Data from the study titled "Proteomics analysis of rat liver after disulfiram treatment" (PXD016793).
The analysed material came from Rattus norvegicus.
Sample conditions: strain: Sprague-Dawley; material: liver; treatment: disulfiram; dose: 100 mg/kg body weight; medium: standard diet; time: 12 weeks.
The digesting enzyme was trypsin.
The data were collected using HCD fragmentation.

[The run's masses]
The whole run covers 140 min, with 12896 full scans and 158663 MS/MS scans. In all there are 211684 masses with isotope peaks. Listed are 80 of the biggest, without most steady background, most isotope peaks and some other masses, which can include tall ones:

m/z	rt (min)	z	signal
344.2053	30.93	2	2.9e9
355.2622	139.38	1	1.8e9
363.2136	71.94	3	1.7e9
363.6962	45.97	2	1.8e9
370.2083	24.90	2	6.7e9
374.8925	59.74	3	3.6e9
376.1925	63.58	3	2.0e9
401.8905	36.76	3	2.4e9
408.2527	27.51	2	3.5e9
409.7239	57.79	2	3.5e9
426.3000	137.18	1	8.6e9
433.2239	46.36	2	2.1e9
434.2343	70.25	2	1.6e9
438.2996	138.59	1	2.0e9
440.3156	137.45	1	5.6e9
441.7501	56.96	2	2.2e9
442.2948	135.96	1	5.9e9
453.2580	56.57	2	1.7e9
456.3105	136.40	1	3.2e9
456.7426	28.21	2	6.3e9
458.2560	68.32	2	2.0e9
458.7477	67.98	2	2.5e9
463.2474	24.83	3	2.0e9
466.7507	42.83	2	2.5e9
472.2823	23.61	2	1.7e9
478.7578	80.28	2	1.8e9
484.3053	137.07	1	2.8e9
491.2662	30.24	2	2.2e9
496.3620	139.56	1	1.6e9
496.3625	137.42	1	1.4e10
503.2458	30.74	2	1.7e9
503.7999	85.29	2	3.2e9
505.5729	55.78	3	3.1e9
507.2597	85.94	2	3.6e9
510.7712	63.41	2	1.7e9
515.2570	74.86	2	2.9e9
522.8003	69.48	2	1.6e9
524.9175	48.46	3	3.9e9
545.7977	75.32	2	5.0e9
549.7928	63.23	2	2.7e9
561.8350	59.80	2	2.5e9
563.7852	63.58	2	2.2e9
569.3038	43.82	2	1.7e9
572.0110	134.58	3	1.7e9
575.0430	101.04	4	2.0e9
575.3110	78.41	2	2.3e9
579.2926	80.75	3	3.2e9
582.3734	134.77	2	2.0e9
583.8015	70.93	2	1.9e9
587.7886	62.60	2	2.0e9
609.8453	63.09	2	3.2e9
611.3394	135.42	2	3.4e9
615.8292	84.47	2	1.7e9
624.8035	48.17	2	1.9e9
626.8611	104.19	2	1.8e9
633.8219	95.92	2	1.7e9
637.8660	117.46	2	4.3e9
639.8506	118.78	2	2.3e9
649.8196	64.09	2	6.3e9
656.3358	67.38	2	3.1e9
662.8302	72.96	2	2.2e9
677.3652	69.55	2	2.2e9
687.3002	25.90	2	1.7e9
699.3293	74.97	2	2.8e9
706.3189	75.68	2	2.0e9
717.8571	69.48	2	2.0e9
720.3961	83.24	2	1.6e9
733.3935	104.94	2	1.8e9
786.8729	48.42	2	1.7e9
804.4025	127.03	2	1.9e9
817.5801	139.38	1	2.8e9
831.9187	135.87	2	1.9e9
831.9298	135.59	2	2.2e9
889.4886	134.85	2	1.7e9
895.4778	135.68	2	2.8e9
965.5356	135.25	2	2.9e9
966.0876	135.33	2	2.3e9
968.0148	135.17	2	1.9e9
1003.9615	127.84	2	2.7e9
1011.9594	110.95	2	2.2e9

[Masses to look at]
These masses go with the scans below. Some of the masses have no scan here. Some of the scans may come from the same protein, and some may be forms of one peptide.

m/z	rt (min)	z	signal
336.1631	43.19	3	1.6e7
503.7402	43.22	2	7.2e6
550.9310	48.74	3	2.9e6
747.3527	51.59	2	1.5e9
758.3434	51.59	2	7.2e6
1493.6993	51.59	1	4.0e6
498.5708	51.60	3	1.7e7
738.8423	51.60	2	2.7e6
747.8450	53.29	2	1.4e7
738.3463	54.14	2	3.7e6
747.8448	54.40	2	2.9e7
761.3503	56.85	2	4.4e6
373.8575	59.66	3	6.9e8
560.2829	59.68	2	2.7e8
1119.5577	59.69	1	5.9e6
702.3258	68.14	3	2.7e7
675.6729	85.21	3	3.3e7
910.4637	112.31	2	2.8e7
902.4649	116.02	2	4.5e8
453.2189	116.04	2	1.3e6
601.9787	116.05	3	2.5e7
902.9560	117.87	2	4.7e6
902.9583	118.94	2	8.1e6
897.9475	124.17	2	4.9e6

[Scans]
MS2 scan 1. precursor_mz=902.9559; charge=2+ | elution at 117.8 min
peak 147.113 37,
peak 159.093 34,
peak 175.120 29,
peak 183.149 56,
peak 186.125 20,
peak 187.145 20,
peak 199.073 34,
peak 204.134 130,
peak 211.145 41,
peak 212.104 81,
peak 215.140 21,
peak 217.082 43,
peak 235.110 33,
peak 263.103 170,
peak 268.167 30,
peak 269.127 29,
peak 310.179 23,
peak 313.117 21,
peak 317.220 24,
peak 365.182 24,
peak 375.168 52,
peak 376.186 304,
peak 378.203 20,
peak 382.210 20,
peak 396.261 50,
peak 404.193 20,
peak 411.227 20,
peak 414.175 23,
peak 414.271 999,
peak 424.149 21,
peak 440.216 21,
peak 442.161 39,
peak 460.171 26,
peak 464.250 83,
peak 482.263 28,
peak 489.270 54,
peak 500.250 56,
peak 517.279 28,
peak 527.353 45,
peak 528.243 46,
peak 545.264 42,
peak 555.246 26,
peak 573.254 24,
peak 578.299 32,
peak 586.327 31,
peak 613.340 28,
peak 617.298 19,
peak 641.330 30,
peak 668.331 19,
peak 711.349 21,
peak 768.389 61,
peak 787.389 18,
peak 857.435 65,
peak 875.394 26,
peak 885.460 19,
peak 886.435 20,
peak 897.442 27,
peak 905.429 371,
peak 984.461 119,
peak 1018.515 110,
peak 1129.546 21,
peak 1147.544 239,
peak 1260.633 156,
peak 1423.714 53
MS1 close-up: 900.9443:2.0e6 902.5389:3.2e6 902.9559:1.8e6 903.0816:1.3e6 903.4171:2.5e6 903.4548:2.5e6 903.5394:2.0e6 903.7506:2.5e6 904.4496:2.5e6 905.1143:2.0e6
Peptide candidates:
1) LGPNYLQ[Deamidated]IPVNC[Carbamidomethyl]PYR (prob. 99%)
Labelled peaks: 175.120 = y1, 268.167 = b3, 269.127 = int(GPN), 365.182 = b4-NH3, 375.168 = int(PNY), 382.210 = b4, 517.279 = a5, 528.243 = b5-NH3, 545.264 = b5, 641.330 = b6-NH3, 787.389 = b7, 905.429 = y7, 1018.515 = y8, 1147.544 = y9, 1260.633 = y10, 1423.714 = y11

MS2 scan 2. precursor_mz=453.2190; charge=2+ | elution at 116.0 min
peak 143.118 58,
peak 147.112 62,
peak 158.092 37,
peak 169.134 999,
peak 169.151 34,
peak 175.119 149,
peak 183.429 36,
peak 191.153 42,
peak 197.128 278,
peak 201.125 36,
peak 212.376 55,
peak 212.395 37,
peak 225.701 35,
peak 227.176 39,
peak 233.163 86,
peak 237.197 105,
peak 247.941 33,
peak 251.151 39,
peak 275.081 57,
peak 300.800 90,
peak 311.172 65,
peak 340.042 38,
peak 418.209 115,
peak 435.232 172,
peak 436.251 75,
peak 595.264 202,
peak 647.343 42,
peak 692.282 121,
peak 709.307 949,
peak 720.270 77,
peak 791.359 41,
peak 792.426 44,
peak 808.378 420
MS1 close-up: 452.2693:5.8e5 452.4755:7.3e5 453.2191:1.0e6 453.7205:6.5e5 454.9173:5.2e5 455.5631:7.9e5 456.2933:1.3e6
Peptide candidates:
1) PVNC[Carbamidomethyl]PYR (prob. 99%)
Labelled peaks: 158.092 = y1-NH3, 169.134 = a2, 175.119 = y1, 197.128 = b2, 275.081 = int(NC[Carbamidomethyl]), 311.172 = b3, 418.209 = y3-NH3, 435.232 = y3, 595.264 = y4, 692.282 = y5-NH3, 709.307 = y5, 791.359 = y6-NH3, 808.378 = y6

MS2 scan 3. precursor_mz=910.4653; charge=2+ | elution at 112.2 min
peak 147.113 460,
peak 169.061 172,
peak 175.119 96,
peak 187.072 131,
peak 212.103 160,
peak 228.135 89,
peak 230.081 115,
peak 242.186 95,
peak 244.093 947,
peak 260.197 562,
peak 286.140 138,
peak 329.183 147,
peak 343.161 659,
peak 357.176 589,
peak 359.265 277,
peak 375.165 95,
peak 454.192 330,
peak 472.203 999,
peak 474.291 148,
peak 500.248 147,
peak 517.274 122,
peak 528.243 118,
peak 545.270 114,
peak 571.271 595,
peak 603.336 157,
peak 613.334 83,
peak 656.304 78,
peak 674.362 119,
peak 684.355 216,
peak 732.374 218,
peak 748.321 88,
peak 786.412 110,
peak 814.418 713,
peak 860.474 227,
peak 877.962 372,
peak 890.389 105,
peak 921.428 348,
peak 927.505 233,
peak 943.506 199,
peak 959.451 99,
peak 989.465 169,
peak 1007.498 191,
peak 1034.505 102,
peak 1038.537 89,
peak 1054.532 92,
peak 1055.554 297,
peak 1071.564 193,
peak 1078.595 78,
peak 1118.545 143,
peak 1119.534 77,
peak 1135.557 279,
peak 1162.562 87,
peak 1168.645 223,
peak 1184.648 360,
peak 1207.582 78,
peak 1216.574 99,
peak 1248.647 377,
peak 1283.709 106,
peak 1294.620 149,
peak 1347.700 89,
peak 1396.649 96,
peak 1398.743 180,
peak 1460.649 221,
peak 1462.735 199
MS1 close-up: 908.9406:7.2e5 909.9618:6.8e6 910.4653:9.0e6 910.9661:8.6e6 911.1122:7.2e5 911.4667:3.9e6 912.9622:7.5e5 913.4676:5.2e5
Peptide candidates:
1) LGPNYLQIP[Oxidation]VNC[Carbamidomethyl]PYR (prob. 20%)
2) LGPNYLQIPVNC[Carbamidomethyl]P[Oxidation]YR (prob. 15%)
The fragments leave the site open.
Labelled peaks (top candidate): 175.119 = y1, 517.274 = a5, 528.243 = b5-NH3, 545.270 = b5, 786.412 = b7, 921.428 = y7, 1034.505 = y8, 1162.562 = y9

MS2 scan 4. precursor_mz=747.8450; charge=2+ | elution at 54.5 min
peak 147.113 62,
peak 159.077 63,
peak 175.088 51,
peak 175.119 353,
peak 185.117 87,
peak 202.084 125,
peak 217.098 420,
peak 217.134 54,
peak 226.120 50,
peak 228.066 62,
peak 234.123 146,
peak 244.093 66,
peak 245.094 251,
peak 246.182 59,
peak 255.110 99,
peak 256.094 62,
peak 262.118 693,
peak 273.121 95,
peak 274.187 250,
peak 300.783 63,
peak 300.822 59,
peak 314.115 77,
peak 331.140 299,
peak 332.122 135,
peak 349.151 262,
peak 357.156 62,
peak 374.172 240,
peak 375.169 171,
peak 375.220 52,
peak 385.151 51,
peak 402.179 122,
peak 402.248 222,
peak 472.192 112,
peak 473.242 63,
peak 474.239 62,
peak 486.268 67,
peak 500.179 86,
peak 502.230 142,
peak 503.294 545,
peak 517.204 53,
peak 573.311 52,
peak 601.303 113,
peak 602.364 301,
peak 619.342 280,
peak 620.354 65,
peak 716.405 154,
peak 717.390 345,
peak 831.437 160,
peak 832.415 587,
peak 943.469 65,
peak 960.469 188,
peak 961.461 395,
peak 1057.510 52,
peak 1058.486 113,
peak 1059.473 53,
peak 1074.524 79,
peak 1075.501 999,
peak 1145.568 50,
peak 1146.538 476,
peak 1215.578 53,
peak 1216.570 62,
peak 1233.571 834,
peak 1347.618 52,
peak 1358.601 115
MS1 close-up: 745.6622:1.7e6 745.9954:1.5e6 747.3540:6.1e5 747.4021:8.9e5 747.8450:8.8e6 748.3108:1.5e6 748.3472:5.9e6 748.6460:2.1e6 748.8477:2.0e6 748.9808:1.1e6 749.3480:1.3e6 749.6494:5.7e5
Peptide candidates:
1) FNSANEDN[Deamidated]VTQVR (prob. 90%)
Labelled peaks: 159.077 = int(SA), 175.119 = y1, 202.084 = int(NS), 234.123 = a2, 244.093 = int(NE), 245.094 = b2-NH3, 255.110 = int(NSA-H2O), 262.118 = b2, 273.121 = int(NSA), 274.187 = y2, 331.140 = b3-H2O, 332.122 = b3-NH3, 349.151 = b3, 402.179 = b4-H2O, 402.248 = y3, 486.268 = y4-NH3, 503.294 = y4, 517.204 = b5-NH3, 602.364 = y5, 717.390 = y6, 832.415 = y7, 961.461 = y8, 1075.501 = y9, 1146.538 = y10, 1233.571 = y11, 1347.618 = y12

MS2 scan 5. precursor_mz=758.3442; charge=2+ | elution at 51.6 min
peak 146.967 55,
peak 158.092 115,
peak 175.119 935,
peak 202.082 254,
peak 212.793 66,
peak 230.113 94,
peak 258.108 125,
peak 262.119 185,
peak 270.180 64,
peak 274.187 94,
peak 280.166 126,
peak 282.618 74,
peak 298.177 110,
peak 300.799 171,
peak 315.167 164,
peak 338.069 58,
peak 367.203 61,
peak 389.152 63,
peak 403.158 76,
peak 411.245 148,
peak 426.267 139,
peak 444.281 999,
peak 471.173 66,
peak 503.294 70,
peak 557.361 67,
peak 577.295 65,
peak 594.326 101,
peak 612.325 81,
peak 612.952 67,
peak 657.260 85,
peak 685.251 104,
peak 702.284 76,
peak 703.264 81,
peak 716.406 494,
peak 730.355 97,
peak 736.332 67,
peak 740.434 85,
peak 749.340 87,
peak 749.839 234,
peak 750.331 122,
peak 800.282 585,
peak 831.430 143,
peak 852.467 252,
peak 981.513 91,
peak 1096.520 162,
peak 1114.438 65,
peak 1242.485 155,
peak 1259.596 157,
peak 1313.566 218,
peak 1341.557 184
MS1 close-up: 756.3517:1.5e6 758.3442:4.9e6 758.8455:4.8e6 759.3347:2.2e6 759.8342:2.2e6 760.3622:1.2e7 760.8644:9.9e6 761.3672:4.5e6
Compared with scan 4, this peptide measures about 21.00 Da heavier. The peaks in common include scan 4's b2, y1, y2 and y4.
Peptide candidates:
1) FNSANEDNVTQVR, carrying a sodium ion in place of a proton (+21.982 Da) at an undetermined site (prob. 90%)
Labelled peaks: 158.092 = y1-NH3, 175.119 = y1, 202.082 = int(NS), 230.113 = int(TQ), 262.119 = b2, 274.187 = y2, 315.167 = int(NVT), 403.158 = b4-NH3, 503.294 = y4, 657.260 = a6, 685.251 = b6, 716.406 = y6, 749.340 = precursor-H2O²⁺, 749.839 = precursor-NH3²⁺, 800.282 = b7, 831.430 = y7, 1114.438 = b10, 1242.485 = b11, 1313.566 = a12, 1341.557 = b12

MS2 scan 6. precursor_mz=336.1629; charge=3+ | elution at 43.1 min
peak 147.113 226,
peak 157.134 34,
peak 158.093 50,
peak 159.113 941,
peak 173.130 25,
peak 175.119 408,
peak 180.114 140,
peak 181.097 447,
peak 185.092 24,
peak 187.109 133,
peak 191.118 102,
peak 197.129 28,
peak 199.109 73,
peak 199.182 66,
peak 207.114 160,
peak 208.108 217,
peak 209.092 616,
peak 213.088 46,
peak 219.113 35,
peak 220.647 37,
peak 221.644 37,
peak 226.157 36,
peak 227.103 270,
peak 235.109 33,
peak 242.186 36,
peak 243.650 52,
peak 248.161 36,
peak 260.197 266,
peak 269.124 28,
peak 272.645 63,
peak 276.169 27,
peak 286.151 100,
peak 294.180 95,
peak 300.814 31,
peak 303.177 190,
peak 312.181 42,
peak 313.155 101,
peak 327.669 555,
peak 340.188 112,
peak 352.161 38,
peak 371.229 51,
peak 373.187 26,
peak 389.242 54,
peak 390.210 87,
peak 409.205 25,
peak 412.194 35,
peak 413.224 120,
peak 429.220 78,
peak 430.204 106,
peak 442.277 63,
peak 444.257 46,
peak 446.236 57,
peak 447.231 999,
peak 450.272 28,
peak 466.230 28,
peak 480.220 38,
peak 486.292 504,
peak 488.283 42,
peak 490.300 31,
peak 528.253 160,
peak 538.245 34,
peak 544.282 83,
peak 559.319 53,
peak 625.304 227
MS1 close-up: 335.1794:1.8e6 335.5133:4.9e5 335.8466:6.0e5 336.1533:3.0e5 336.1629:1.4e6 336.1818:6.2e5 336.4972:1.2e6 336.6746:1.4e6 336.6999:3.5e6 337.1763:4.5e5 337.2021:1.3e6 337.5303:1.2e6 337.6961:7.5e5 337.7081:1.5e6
Peptide candidates:
1) FAYPDTHR (prob. 99%)
Labelled peaks: 158.093 = y1-NH3, 175.119 = y1, 191.118 = a2, 207.114 = y3²⁺, 219.113 = b2, 312.181 = y2, 313.155 = y5²⁺, 413.224 = y3, 430.204 = y7²⁺, 528.253 = y4, 625.304 = y5

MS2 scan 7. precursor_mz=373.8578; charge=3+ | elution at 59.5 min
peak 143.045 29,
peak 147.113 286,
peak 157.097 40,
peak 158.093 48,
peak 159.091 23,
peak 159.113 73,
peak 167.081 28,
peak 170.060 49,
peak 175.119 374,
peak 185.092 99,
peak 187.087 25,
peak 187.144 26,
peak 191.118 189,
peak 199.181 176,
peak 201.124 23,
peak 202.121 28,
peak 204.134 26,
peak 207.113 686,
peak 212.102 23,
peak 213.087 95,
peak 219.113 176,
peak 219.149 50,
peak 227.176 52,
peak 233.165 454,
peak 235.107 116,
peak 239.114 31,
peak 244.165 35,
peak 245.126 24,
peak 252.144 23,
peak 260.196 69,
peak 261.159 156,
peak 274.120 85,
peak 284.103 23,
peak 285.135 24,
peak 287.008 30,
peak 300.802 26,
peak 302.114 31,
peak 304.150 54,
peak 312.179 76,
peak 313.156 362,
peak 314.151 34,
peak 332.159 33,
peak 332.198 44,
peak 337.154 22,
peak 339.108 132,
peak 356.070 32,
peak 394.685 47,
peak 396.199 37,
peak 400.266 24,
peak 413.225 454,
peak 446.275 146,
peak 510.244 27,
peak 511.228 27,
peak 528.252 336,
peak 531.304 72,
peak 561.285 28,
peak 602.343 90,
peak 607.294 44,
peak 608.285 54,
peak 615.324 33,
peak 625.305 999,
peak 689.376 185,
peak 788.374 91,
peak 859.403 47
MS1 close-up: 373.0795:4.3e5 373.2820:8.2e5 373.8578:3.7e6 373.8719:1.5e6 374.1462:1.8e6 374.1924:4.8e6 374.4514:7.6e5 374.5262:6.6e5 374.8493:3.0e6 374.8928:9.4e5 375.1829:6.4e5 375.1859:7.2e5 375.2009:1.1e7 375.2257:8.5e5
Relative to scan 6, this peptide measures about 113.08 Da heavier. Shared peaks include that scan's y1, y2, y3, y3²⁺, y4, y5 and y5²⁺. Moved by the same mass: scan 6's b2 to 332.198 (b3 here).
Peptide candidates:
1) LFAYPDTHR (prob. 99%)
Labelled peaks: 158.093 = y1-NH3, 175.119 = y1, 185.092 = int(PD-CO), 191.118 = int(FA-CO), 207.113 = y3²⁺, 213.087 = int(PD), 219.113 = int(FA), 233.165 = a2, 235.107 = int(AY), 239.114 = int(TH), 261.159 = b2, 304.150 = y5-H2O²⁺, 312.179 = y2, 313.156 = y5²⁺, 332.159 = int(AYP), 332.198 = b3, 394.685 = y6²⁺, 396.199 = y3-NH3, 413.225 = y3, 510.244 = y4-H2O, 511.228 = y4-NH3, 528.252 = y4, 607.294 = y5-H2O, 608.285 = y5-NH3, 625.305 = y5, 788.374 = y6, 859.403 = y7

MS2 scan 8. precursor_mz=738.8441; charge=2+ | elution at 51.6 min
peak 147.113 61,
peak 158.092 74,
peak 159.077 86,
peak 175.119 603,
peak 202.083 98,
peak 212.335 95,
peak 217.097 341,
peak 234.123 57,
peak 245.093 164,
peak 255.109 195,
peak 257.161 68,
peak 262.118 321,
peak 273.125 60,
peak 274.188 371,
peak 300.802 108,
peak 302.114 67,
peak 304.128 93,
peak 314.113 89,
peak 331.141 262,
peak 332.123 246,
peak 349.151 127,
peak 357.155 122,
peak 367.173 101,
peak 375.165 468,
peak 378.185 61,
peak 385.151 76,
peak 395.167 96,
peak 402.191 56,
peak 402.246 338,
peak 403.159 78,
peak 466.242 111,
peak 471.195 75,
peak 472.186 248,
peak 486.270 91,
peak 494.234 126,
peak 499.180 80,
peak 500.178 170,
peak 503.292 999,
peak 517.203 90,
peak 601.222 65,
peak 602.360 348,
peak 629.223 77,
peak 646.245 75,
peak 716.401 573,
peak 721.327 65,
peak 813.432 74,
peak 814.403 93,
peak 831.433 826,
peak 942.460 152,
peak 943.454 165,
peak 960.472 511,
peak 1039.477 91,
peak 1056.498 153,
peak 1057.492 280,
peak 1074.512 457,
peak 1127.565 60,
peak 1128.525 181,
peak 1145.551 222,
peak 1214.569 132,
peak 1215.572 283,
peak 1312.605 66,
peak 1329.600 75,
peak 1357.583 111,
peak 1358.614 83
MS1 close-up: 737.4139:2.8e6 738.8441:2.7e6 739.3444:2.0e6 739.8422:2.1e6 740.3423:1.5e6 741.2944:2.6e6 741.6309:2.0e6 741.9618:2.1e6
Peptide candidates: unidentified

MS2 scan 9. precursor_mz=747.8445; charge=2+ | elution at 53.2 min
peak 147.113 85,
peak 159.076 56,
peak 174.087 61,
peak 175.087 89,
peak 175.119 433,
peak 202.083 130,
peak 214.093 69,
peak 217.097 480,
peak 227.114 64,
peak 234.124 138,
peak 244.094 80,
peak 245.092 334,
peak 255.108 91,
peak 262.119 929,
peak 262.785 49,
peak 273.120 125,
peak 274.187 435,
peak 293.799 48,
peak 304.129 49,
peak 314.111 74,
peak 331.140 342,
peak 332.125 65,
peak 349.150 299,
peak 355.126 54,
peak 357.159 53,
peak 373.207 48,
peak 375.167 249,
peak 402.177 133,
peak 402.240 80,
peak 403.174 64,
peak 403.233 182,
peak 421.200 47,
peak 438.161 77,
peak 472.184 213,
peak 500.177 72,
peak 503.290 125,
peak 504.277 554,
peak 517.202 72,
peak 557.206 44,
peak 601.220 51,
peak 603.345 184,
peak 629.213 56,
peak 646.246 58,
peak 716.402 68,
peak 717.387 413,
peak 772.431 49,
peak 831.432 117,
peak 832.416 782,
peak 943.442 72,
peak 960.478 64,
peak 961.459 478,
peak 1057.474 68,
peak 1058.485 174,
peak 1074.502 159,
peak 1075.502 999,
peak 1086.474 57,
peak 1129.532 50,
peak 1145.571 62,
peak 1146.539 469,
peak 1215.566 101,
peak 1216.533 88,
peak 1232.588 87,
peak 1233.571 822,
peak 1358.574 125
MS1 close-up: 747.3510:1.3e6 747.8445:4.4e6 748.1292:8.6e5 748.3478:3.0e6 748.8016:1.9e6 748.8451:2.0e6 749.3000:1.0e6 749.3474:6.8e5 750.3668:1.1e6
Same precursor as scan 4. A modification may sit on another residue here, which would move the fragments between the two sites. Shared peaks include that scan's y1, y2, y6, y7, y8, y9, y10 and y11.
Peptide candidates:
1) FNSANEDNVTQ[Deamidated]VR (prob. 98%)
Labelled peaks: 159.076 = int(SA), 174.087 = int(NS-CO), 175.119 = y1, 202.083 = int(NS), 234.124 = a2, 244.094 = int(NE), 245.092 = b2-NH3, 255.108 = int(NSA-H2O), 262.119 = b2, 273.120 = int(NSA), 274.187 = y2, 331.140 = b3-H2O, 332.125 = b3-NH3, 349.150 = b3, 402.177 = b4-H2O, 403.233 = y3, 504.277 = y4, 517.202 = b5-NH3, 603.345 = y5, 646.246 = b6-NH3, 717.387 = y6, 832.416 = y7, 943.442 = y8-H2O, 961.459 = y8, 1075.502 = y9, 1146.539 = y10, 1215.566 = y11-H2O, 1233.571 = y11

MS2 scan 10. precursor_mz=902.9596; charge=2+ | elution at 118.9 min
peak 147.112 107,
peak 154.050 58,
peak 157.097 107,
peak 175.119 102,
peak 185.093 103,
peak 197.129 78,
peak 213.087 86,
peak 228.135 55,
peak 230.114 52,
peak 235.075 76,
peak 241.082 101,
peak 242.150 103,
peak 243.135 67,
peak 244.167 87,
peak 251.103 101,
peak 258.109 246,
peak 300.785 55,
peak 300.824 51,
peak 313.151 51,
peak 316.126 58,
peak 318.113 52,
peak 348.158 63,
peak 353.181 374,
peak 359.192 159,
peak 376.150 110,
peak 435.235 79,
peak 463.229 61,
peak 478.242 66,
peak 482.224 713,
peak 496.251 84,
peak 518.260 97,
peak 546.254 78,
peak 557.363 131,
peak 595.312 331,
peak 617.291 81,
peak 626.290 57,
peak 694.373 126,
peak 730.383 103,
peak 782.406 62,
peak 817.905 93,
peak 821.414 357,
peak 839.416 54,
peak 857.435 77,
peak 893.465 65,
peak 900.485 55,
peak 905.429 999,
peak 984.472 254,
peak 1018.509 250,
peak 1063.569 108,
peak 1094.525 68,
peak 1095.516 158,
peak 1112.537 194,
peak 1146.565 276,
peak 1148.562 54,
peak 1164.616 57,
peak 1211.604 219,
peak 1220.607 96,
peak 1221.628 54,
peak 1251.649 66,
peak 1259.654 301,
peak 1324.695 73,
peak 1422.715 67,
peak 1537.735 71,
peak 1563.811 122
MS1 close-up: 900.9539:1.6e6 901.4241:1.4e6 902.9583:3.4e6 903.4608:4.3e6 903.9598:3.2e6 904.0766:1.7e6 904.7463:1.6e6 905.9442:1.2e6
The same precursor as scan 1. A modification may sit on another residue here, which would move the fragments between the two sites. Recurring here: that scan's y1, y7 and y8.
Peptide candidates:
1) LGPN[Deamidated]YLQIPVNC[Carbamidomethyl]PYR (prob. 98%)
Labelled peaks: 175.119 = y1, 376.150 = int(PN[Deamidated]Y), 435.235 = y3, 518.260 = a5, 546.254 = b5, 617.291 = int(PN[Deamidated]YLQ), 817.905 = y13²⁺, 900.485 = b8, 905.429 = y7, 1018.509 = y8, 1146.565 = y9, 1259.654 = y10, 1422.715 = y11, 1537.735 = y12

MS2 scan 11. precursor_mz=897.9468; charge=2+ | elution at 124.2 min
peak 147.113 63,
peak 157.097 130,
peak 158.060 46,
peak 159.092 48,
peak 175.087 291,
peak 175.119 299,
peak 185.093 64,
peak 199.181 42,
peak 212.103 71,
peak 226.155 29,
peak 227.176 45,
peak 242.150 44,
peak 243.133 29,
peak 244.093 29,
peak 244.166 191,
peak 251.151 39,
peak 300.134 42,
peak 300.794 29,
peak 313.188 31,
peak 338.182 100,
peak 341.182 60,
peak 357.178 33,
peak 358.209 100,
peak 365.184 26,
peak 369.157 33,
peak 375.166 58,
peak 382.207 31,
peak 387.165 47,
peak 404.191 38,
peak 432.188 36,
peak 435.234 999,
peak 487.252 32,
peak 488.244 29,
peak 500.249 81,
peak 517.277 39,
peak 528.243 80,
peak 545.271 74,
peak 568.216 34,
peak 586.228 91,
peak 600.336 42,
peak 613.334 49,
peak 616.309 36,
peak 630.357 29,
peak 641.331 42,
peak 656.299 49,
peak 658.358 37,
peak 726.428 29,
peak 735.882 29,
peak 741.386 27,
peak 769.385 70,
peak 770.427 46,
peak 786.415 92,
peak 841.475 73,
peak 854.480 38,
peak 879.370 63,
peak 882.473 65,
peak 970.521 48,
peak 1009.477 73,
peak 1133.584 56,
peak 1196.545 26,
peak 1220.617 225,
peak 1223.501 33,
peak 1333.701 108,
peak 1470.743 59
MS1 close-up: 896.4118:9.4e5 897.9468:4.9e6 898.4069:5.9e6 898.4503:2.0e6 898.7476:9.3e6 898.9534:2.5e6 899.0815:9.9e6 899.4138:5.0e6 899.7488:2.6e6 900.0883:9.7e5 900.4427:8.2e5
Relative to scan 1, this peptide measures about 10.02 Da lighter. Recurring here: that scan's b4, b5 and y1.
Peptide candidates:
1) LGPNYLQIPVNC[Trioxidation]PYR (prob. 90%)
Labelled peaks: 175.119 = y1, 212.103 = int(PN), 242.150 = int(LQ), 338.182 = y2, 365.184 = b4-NH3, 375.166 = int(PNY), 382.207 = b4, 432.188 = int(GPNY), 435.234 = y3, 517.277 = a5, 528.243 = b5-NH3, 545.271 = b5, 568.216 = y4-H2O, 586.228 = y4, 616.309 = int(PNYLQ), 630.357 = a6, 641.331 = b6-NH3, 658.358 = b6, 769.385 = b7-NH3, 786.415 = b7, 879.370 = y7-NH3, 882.473 = b8-NH3, 1009.477 = y8

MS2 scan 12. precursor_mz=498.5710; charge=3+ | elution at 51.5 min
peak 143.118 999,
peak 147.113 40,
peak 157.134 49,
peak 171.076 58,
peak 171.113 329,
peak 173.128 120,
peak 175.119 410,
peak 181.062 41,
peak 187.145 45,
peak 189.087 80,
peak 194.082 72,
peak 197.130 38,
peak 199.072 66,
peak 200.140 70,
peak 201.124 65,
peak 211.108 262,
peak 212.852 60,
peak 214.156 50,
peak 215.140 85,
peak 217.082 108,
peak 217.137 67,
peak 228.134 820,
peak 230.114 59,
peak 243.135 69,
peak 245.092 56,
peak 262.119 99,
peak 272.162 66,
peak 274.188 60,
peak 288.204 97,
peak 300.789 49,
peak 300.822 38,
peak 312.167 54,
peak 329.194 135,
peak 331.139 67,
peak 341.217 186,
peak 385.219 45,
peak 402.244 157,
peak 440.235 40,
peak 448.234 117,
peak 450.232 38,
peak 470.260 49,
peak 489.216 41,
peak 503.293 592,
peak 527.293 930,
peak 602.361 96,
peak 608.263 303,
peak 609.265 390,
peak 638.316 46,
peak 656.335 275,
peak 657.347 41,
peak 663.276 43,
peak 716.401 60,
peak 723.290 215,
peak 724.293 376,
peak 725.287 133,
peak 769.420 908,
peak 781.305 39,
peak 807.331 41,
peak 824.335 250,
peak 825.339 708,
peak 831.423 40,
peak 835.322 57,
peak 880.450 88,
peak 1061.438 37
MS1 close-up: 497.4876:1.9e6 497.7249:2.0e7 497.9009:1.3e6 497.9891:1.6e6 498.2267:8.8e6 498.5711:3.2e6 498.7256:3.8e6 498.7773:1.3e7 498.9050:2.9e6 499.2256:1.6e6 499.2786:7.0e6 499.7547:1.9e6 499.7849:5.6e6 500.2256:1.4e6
Relative to scan 9, the neutral mass is about 0.98 Da lighter. Shared peaks include that scan's b2, y1 and y2. Moved by the same mass: scan 9's y3 to 402.244, y4 to 503.293, y5 to 602.361, y6 to 716.401, y7 to 831.423.
Peptide candidates:
1) FNSANEDNVTQVR (prob. 99%)
Labelled peaks: 175.119 = y1, 245.092 = b2-NH3, 262.119 = b2, 274.188 = y2, 331.139 = b3-H2O, 385.219 = y3-NH3, 402.244 = y3, 503.293 = y4, 602.361 = y5, 663.276 = b6, 716.401 = y6, 831.423 = y7

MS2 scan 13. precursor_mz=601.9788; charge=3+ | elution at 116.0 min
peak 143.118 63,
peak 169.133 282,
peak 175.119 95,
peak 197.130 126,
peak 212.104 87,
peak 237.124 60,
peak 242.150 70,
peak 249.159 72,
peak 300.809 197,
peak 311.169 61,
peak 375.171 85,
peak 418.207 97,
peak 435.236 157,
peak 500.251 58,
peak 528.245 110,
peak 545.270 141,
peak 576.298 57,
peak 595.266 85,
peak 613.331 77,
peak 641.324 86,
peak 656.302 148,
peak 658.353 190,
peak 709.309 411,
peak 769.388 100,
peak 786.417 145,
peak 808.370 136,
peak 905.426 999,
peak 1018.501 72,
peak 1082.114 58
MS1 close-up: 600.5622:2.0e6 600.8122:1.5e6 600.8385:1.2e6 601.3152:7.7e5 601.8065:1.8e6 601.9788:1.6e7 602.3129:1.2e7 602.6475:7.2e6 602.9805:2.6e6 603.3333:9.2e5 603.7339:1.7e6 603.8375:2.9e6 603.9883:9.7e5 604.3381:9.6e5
Against scan 1, this peptide measures about 0.98 Da lighter. The peaks in common include scan 1's b5, y1, y7 and y8. Moved by the same mass: that scan's b7 to 786.417.
Peptide candidates:
1) LGPNYLQIPVNC[Carbamidomethyl]PYR (prob. 99%)
Labelled peaks: 143.118 = a2, 169.133 = int(PV-CO), 175.119 = y1, 197.130 = int(PV), 212.104 = int(PN), 242.150 = int(LQ), 311.169 = int(PVN), 418.207 = y3-NH3, 435.236 = y3, 528.245 = b5-NH3, 545.270 = b5, 595.266 = y4, 641.324 = b6-NH3, 658.353 = b6, 709.309 = y5, 769.388 = b7-NH3, 786.417 = b7, 808.370 = y6, 905.426 = y7, 1018.501 = y8

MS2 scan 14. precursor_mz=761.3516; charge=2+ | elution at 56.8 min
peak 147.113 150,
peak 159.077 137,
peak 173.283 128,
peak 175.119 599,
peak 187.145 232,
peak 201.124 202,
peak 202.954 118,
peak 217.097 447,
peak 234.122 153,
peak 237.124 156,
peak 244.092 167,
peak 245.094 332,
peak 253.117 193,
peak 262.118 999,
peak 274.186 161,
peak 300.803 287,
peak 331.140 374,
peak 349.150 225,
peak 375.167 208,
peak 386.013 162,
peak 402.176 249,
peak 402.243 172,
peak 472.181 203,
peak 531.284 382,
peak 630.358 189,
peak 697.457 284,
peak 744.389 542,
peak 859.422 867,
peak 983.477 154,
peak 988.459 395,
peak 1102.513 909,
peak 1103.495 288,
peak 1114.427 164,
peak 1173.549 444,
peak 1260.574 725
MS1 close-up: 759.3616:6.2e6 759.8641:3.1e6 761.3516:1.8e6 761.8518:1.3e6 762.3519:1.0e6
Against scan 12, this peptide measures about 28.00 Da heavier. Recurring here: that scan's b2, y1, y2 and y3. Moved by the same mass: scan 12's y4 to 531.284, y5 to 630.358, y6 to 744.389, y7 to 859.422.
Peptide candidates:
1) FNSANEDNVT[Formyl]QVR (prob. 90%)
Labelled peaks: 159.077 = int(SA), 175.119 = y1, 234.122 = a2, 244.092 = int(NE), 245.094 = b2-NH3, 262.118 = b2, 274.186 = y2, 331.140 = b3-H2O, 349.150 = b3, 402.176 = b4-H2O, 402.243 = y3, 531.284 = y4, 630.358 = y5, 744.389 = y6, 859.422 = y7, 988.459 = y8, 1102.513 = y9, 1173.549 = y10, 1260.574 = y11

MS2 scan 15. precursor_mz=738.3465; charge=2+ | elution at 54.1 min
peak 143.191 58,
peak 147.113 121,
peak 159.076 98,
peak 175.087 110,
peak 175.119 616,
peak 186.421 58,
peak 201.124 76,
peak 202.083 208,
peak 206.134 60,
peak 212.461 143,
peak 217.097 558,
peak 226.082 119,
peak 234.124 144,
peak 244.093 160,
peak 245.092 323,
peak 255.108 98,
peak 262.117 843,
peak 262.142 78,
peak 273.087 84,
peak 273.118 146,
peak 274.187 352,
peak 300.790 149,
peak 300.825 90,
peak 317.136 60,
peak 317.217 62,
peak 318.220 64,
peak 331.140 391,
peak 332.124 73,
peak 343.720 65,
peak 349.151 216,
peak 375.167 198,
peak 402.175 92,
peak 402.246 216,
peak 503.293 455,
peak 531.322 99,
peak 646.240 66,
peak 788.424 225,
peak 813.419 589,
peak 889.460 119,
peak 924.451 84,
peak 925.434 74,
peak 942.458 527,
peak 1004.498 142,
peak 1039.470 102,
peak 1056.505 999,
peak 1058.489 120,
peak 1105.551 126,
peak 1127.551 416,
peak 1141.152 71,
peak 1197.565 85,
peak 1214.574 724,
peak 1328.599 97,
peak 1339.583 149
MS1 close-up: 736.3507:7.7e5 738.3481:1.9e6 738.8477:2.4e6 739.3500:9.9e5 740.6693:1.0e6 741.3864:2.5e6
Compared with scan 12, this peptide measures about 18.01 Da lighter. Recurring here: that scan's b2, y1, y2, y3 and y4. Shifted by that mass: scan 12's y7 to 813.419.
Peptide candidates:
1) FNSANED[Dehydrated]NVTQVR (prob. 85%)
Labelled peaks: 159.076 = int(SA), 175.119 = y1, 201.124 = int(VT), 202.083 = int(NS), 226.082 = int(NE-H2O), 234.124 = a2, 244.093 = int(NE), 245.092 = b2-NH3, 255.108 = int(NSA-H2O), 262.117 = b2, 273.118 = int(NSA), 274.187 = y2, 331.140 = b3-H2O, 332.124 = b3-NH3, 349.151 = b3, 402.175 = b4-H2O, 402.246 = y3, 503.293 = y4, 646.240 = b6-NH3, 813.419 = y7, 924.451 = y8-H2O, 925.434 = y8-NH3, 942.458 = y8, 1039.470 = y9-NH3, 1056.505 = y9, 1127.551 = y10, 1214.574 = y11

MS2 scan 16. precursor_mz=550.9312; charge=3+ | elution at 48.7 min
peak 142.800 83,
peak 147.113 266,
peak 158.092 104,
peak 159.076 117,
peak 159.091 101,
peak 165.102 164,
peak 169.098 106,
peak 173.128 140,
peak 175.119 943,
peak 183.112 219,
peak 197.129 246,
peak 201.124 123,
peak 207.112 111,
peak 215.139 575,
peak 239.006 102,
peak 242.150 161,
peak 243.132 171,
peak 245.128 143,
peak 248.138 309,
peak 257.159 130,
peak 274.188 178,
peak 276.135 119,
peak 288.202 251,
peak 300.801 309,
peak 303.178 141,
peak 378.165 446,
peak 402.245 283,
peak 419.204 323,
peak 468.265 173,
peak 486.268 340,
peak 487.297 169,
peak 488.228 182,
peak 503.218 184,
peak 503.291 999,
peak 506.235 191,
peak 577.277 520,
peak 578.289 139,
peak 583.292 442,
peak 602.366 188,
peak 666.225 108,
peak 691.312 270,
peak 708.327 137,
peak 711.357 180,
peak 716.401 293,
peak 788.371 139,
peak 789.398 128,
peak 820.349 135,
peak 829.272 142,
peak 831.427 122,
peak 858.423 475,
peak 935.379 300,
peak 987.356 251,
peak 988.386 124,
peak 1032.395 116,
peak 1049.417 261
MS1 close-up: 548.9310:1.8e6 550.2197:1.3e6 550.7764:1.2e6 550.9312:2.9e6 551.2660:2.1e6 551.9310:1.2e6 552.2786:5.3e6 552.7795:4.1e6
Against scan 4, this peptide measures about 156.10 Da heavier. Shared peaks include that scan's y1, y2, y3, y4 and y5.
Peptide candidates:
1) RFN[Deamidated]SANEDNVTQVR (prob. 90%)
Labelled peaks: 158.092 = y1-NH3, 159.076 = int(SA), 173.128 = int(VT-CO), 175.119 = y1, 183.112 = int(VT-H2O), 201.124 = int(VT), 257.159 = y2-NH3, 274.188 = y2, 402.245 = y3, 419.204 = b3, 486.268 = y4-NH3, 488.228 = b4-H2O, 503.291 = y4, 506.235 = b4, 577.277 = b5, 602.366 = y5, 691.312 = b6, 716.401 = y6, 820.349 = b7, 831.427 = y7, 935.379 = b8, 1032.395 = b9-NH3, 1049.417 = b9

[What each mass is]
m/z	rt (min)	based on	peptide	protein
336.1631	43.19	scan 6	FAYPDTHR	Cat
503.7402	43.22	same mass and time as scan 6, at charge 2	FAYPDTHR	Cat
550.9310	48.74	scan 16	RFN[Deamidated]SANEDNVTQVR	Cat
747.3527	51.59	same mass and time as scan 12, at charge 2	FNSANEDNVTQVR	Cat
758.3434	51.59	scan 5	FNSANEDNVTQVR with a sodium ion in place of a proton (+21.982 Da) (unlocalised)	Cat
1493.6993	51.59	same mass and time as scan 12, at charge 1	FNSANEDNVTQVR	Cat
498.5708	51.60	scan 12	FNSANEDNVTQVR	Cat
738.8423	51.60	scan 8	unknown	-
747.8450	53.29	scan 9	FNSANEDNVTQ[Deamidated]VR	Cat
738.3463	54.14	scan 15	FNSANED[Dehydrated]NVTQVR	Cat
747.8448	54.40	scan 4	FNSANEDN[Deamidated]VTQVR	Cat
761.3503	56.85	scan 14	FNSANEDNVT[Formyl]QVR	Cat
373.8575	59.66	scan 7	LFAYPDTHR	Cat
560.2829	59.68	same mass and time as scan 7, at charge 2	LFAYPDTHR	Cat
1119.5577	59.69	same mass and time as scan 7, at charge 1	LFAYPDTHR	Cat
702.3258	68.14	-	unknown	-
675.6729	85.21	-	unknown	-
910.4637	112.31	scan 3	LGPNYLQIP[Oxidation]VNC[Carbamidomethyl]PYR (only a guess)	Cat, if the peptide is right
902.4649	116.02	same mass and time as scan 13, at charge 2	LGPNYLQIPVNC[Carbamidomethyl]PYR	Cat
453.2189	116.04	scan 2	PVNC[Carbamidomethyl]PYR	Cat
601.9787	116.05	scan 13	LGPNYLQIPVNC[Carbamidomethyl]PYR	Cat
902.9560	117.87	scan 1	LGPNYLQ[Deamidated]IPVNC[Carbamidomethyl]PYR	Cat
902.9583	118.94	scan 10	LGPN[Deamidated]YLQIPVNC[Carbamidomethyl]PYR	Cat
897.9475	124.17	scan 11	LGPNYLQIPVNC[Trioxidation]PYR	Cat

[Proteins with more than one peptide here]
- Scans 1, 2, 4, 5, 6, 7, 9, 10, 11, 12, 13, 14, 15 and 16: 6 peptides of Catalase (Cat, P04762). These scans cover residues 355-363, 366-380 and 431-444 of its 527 residues. Scan 3 may belong here too.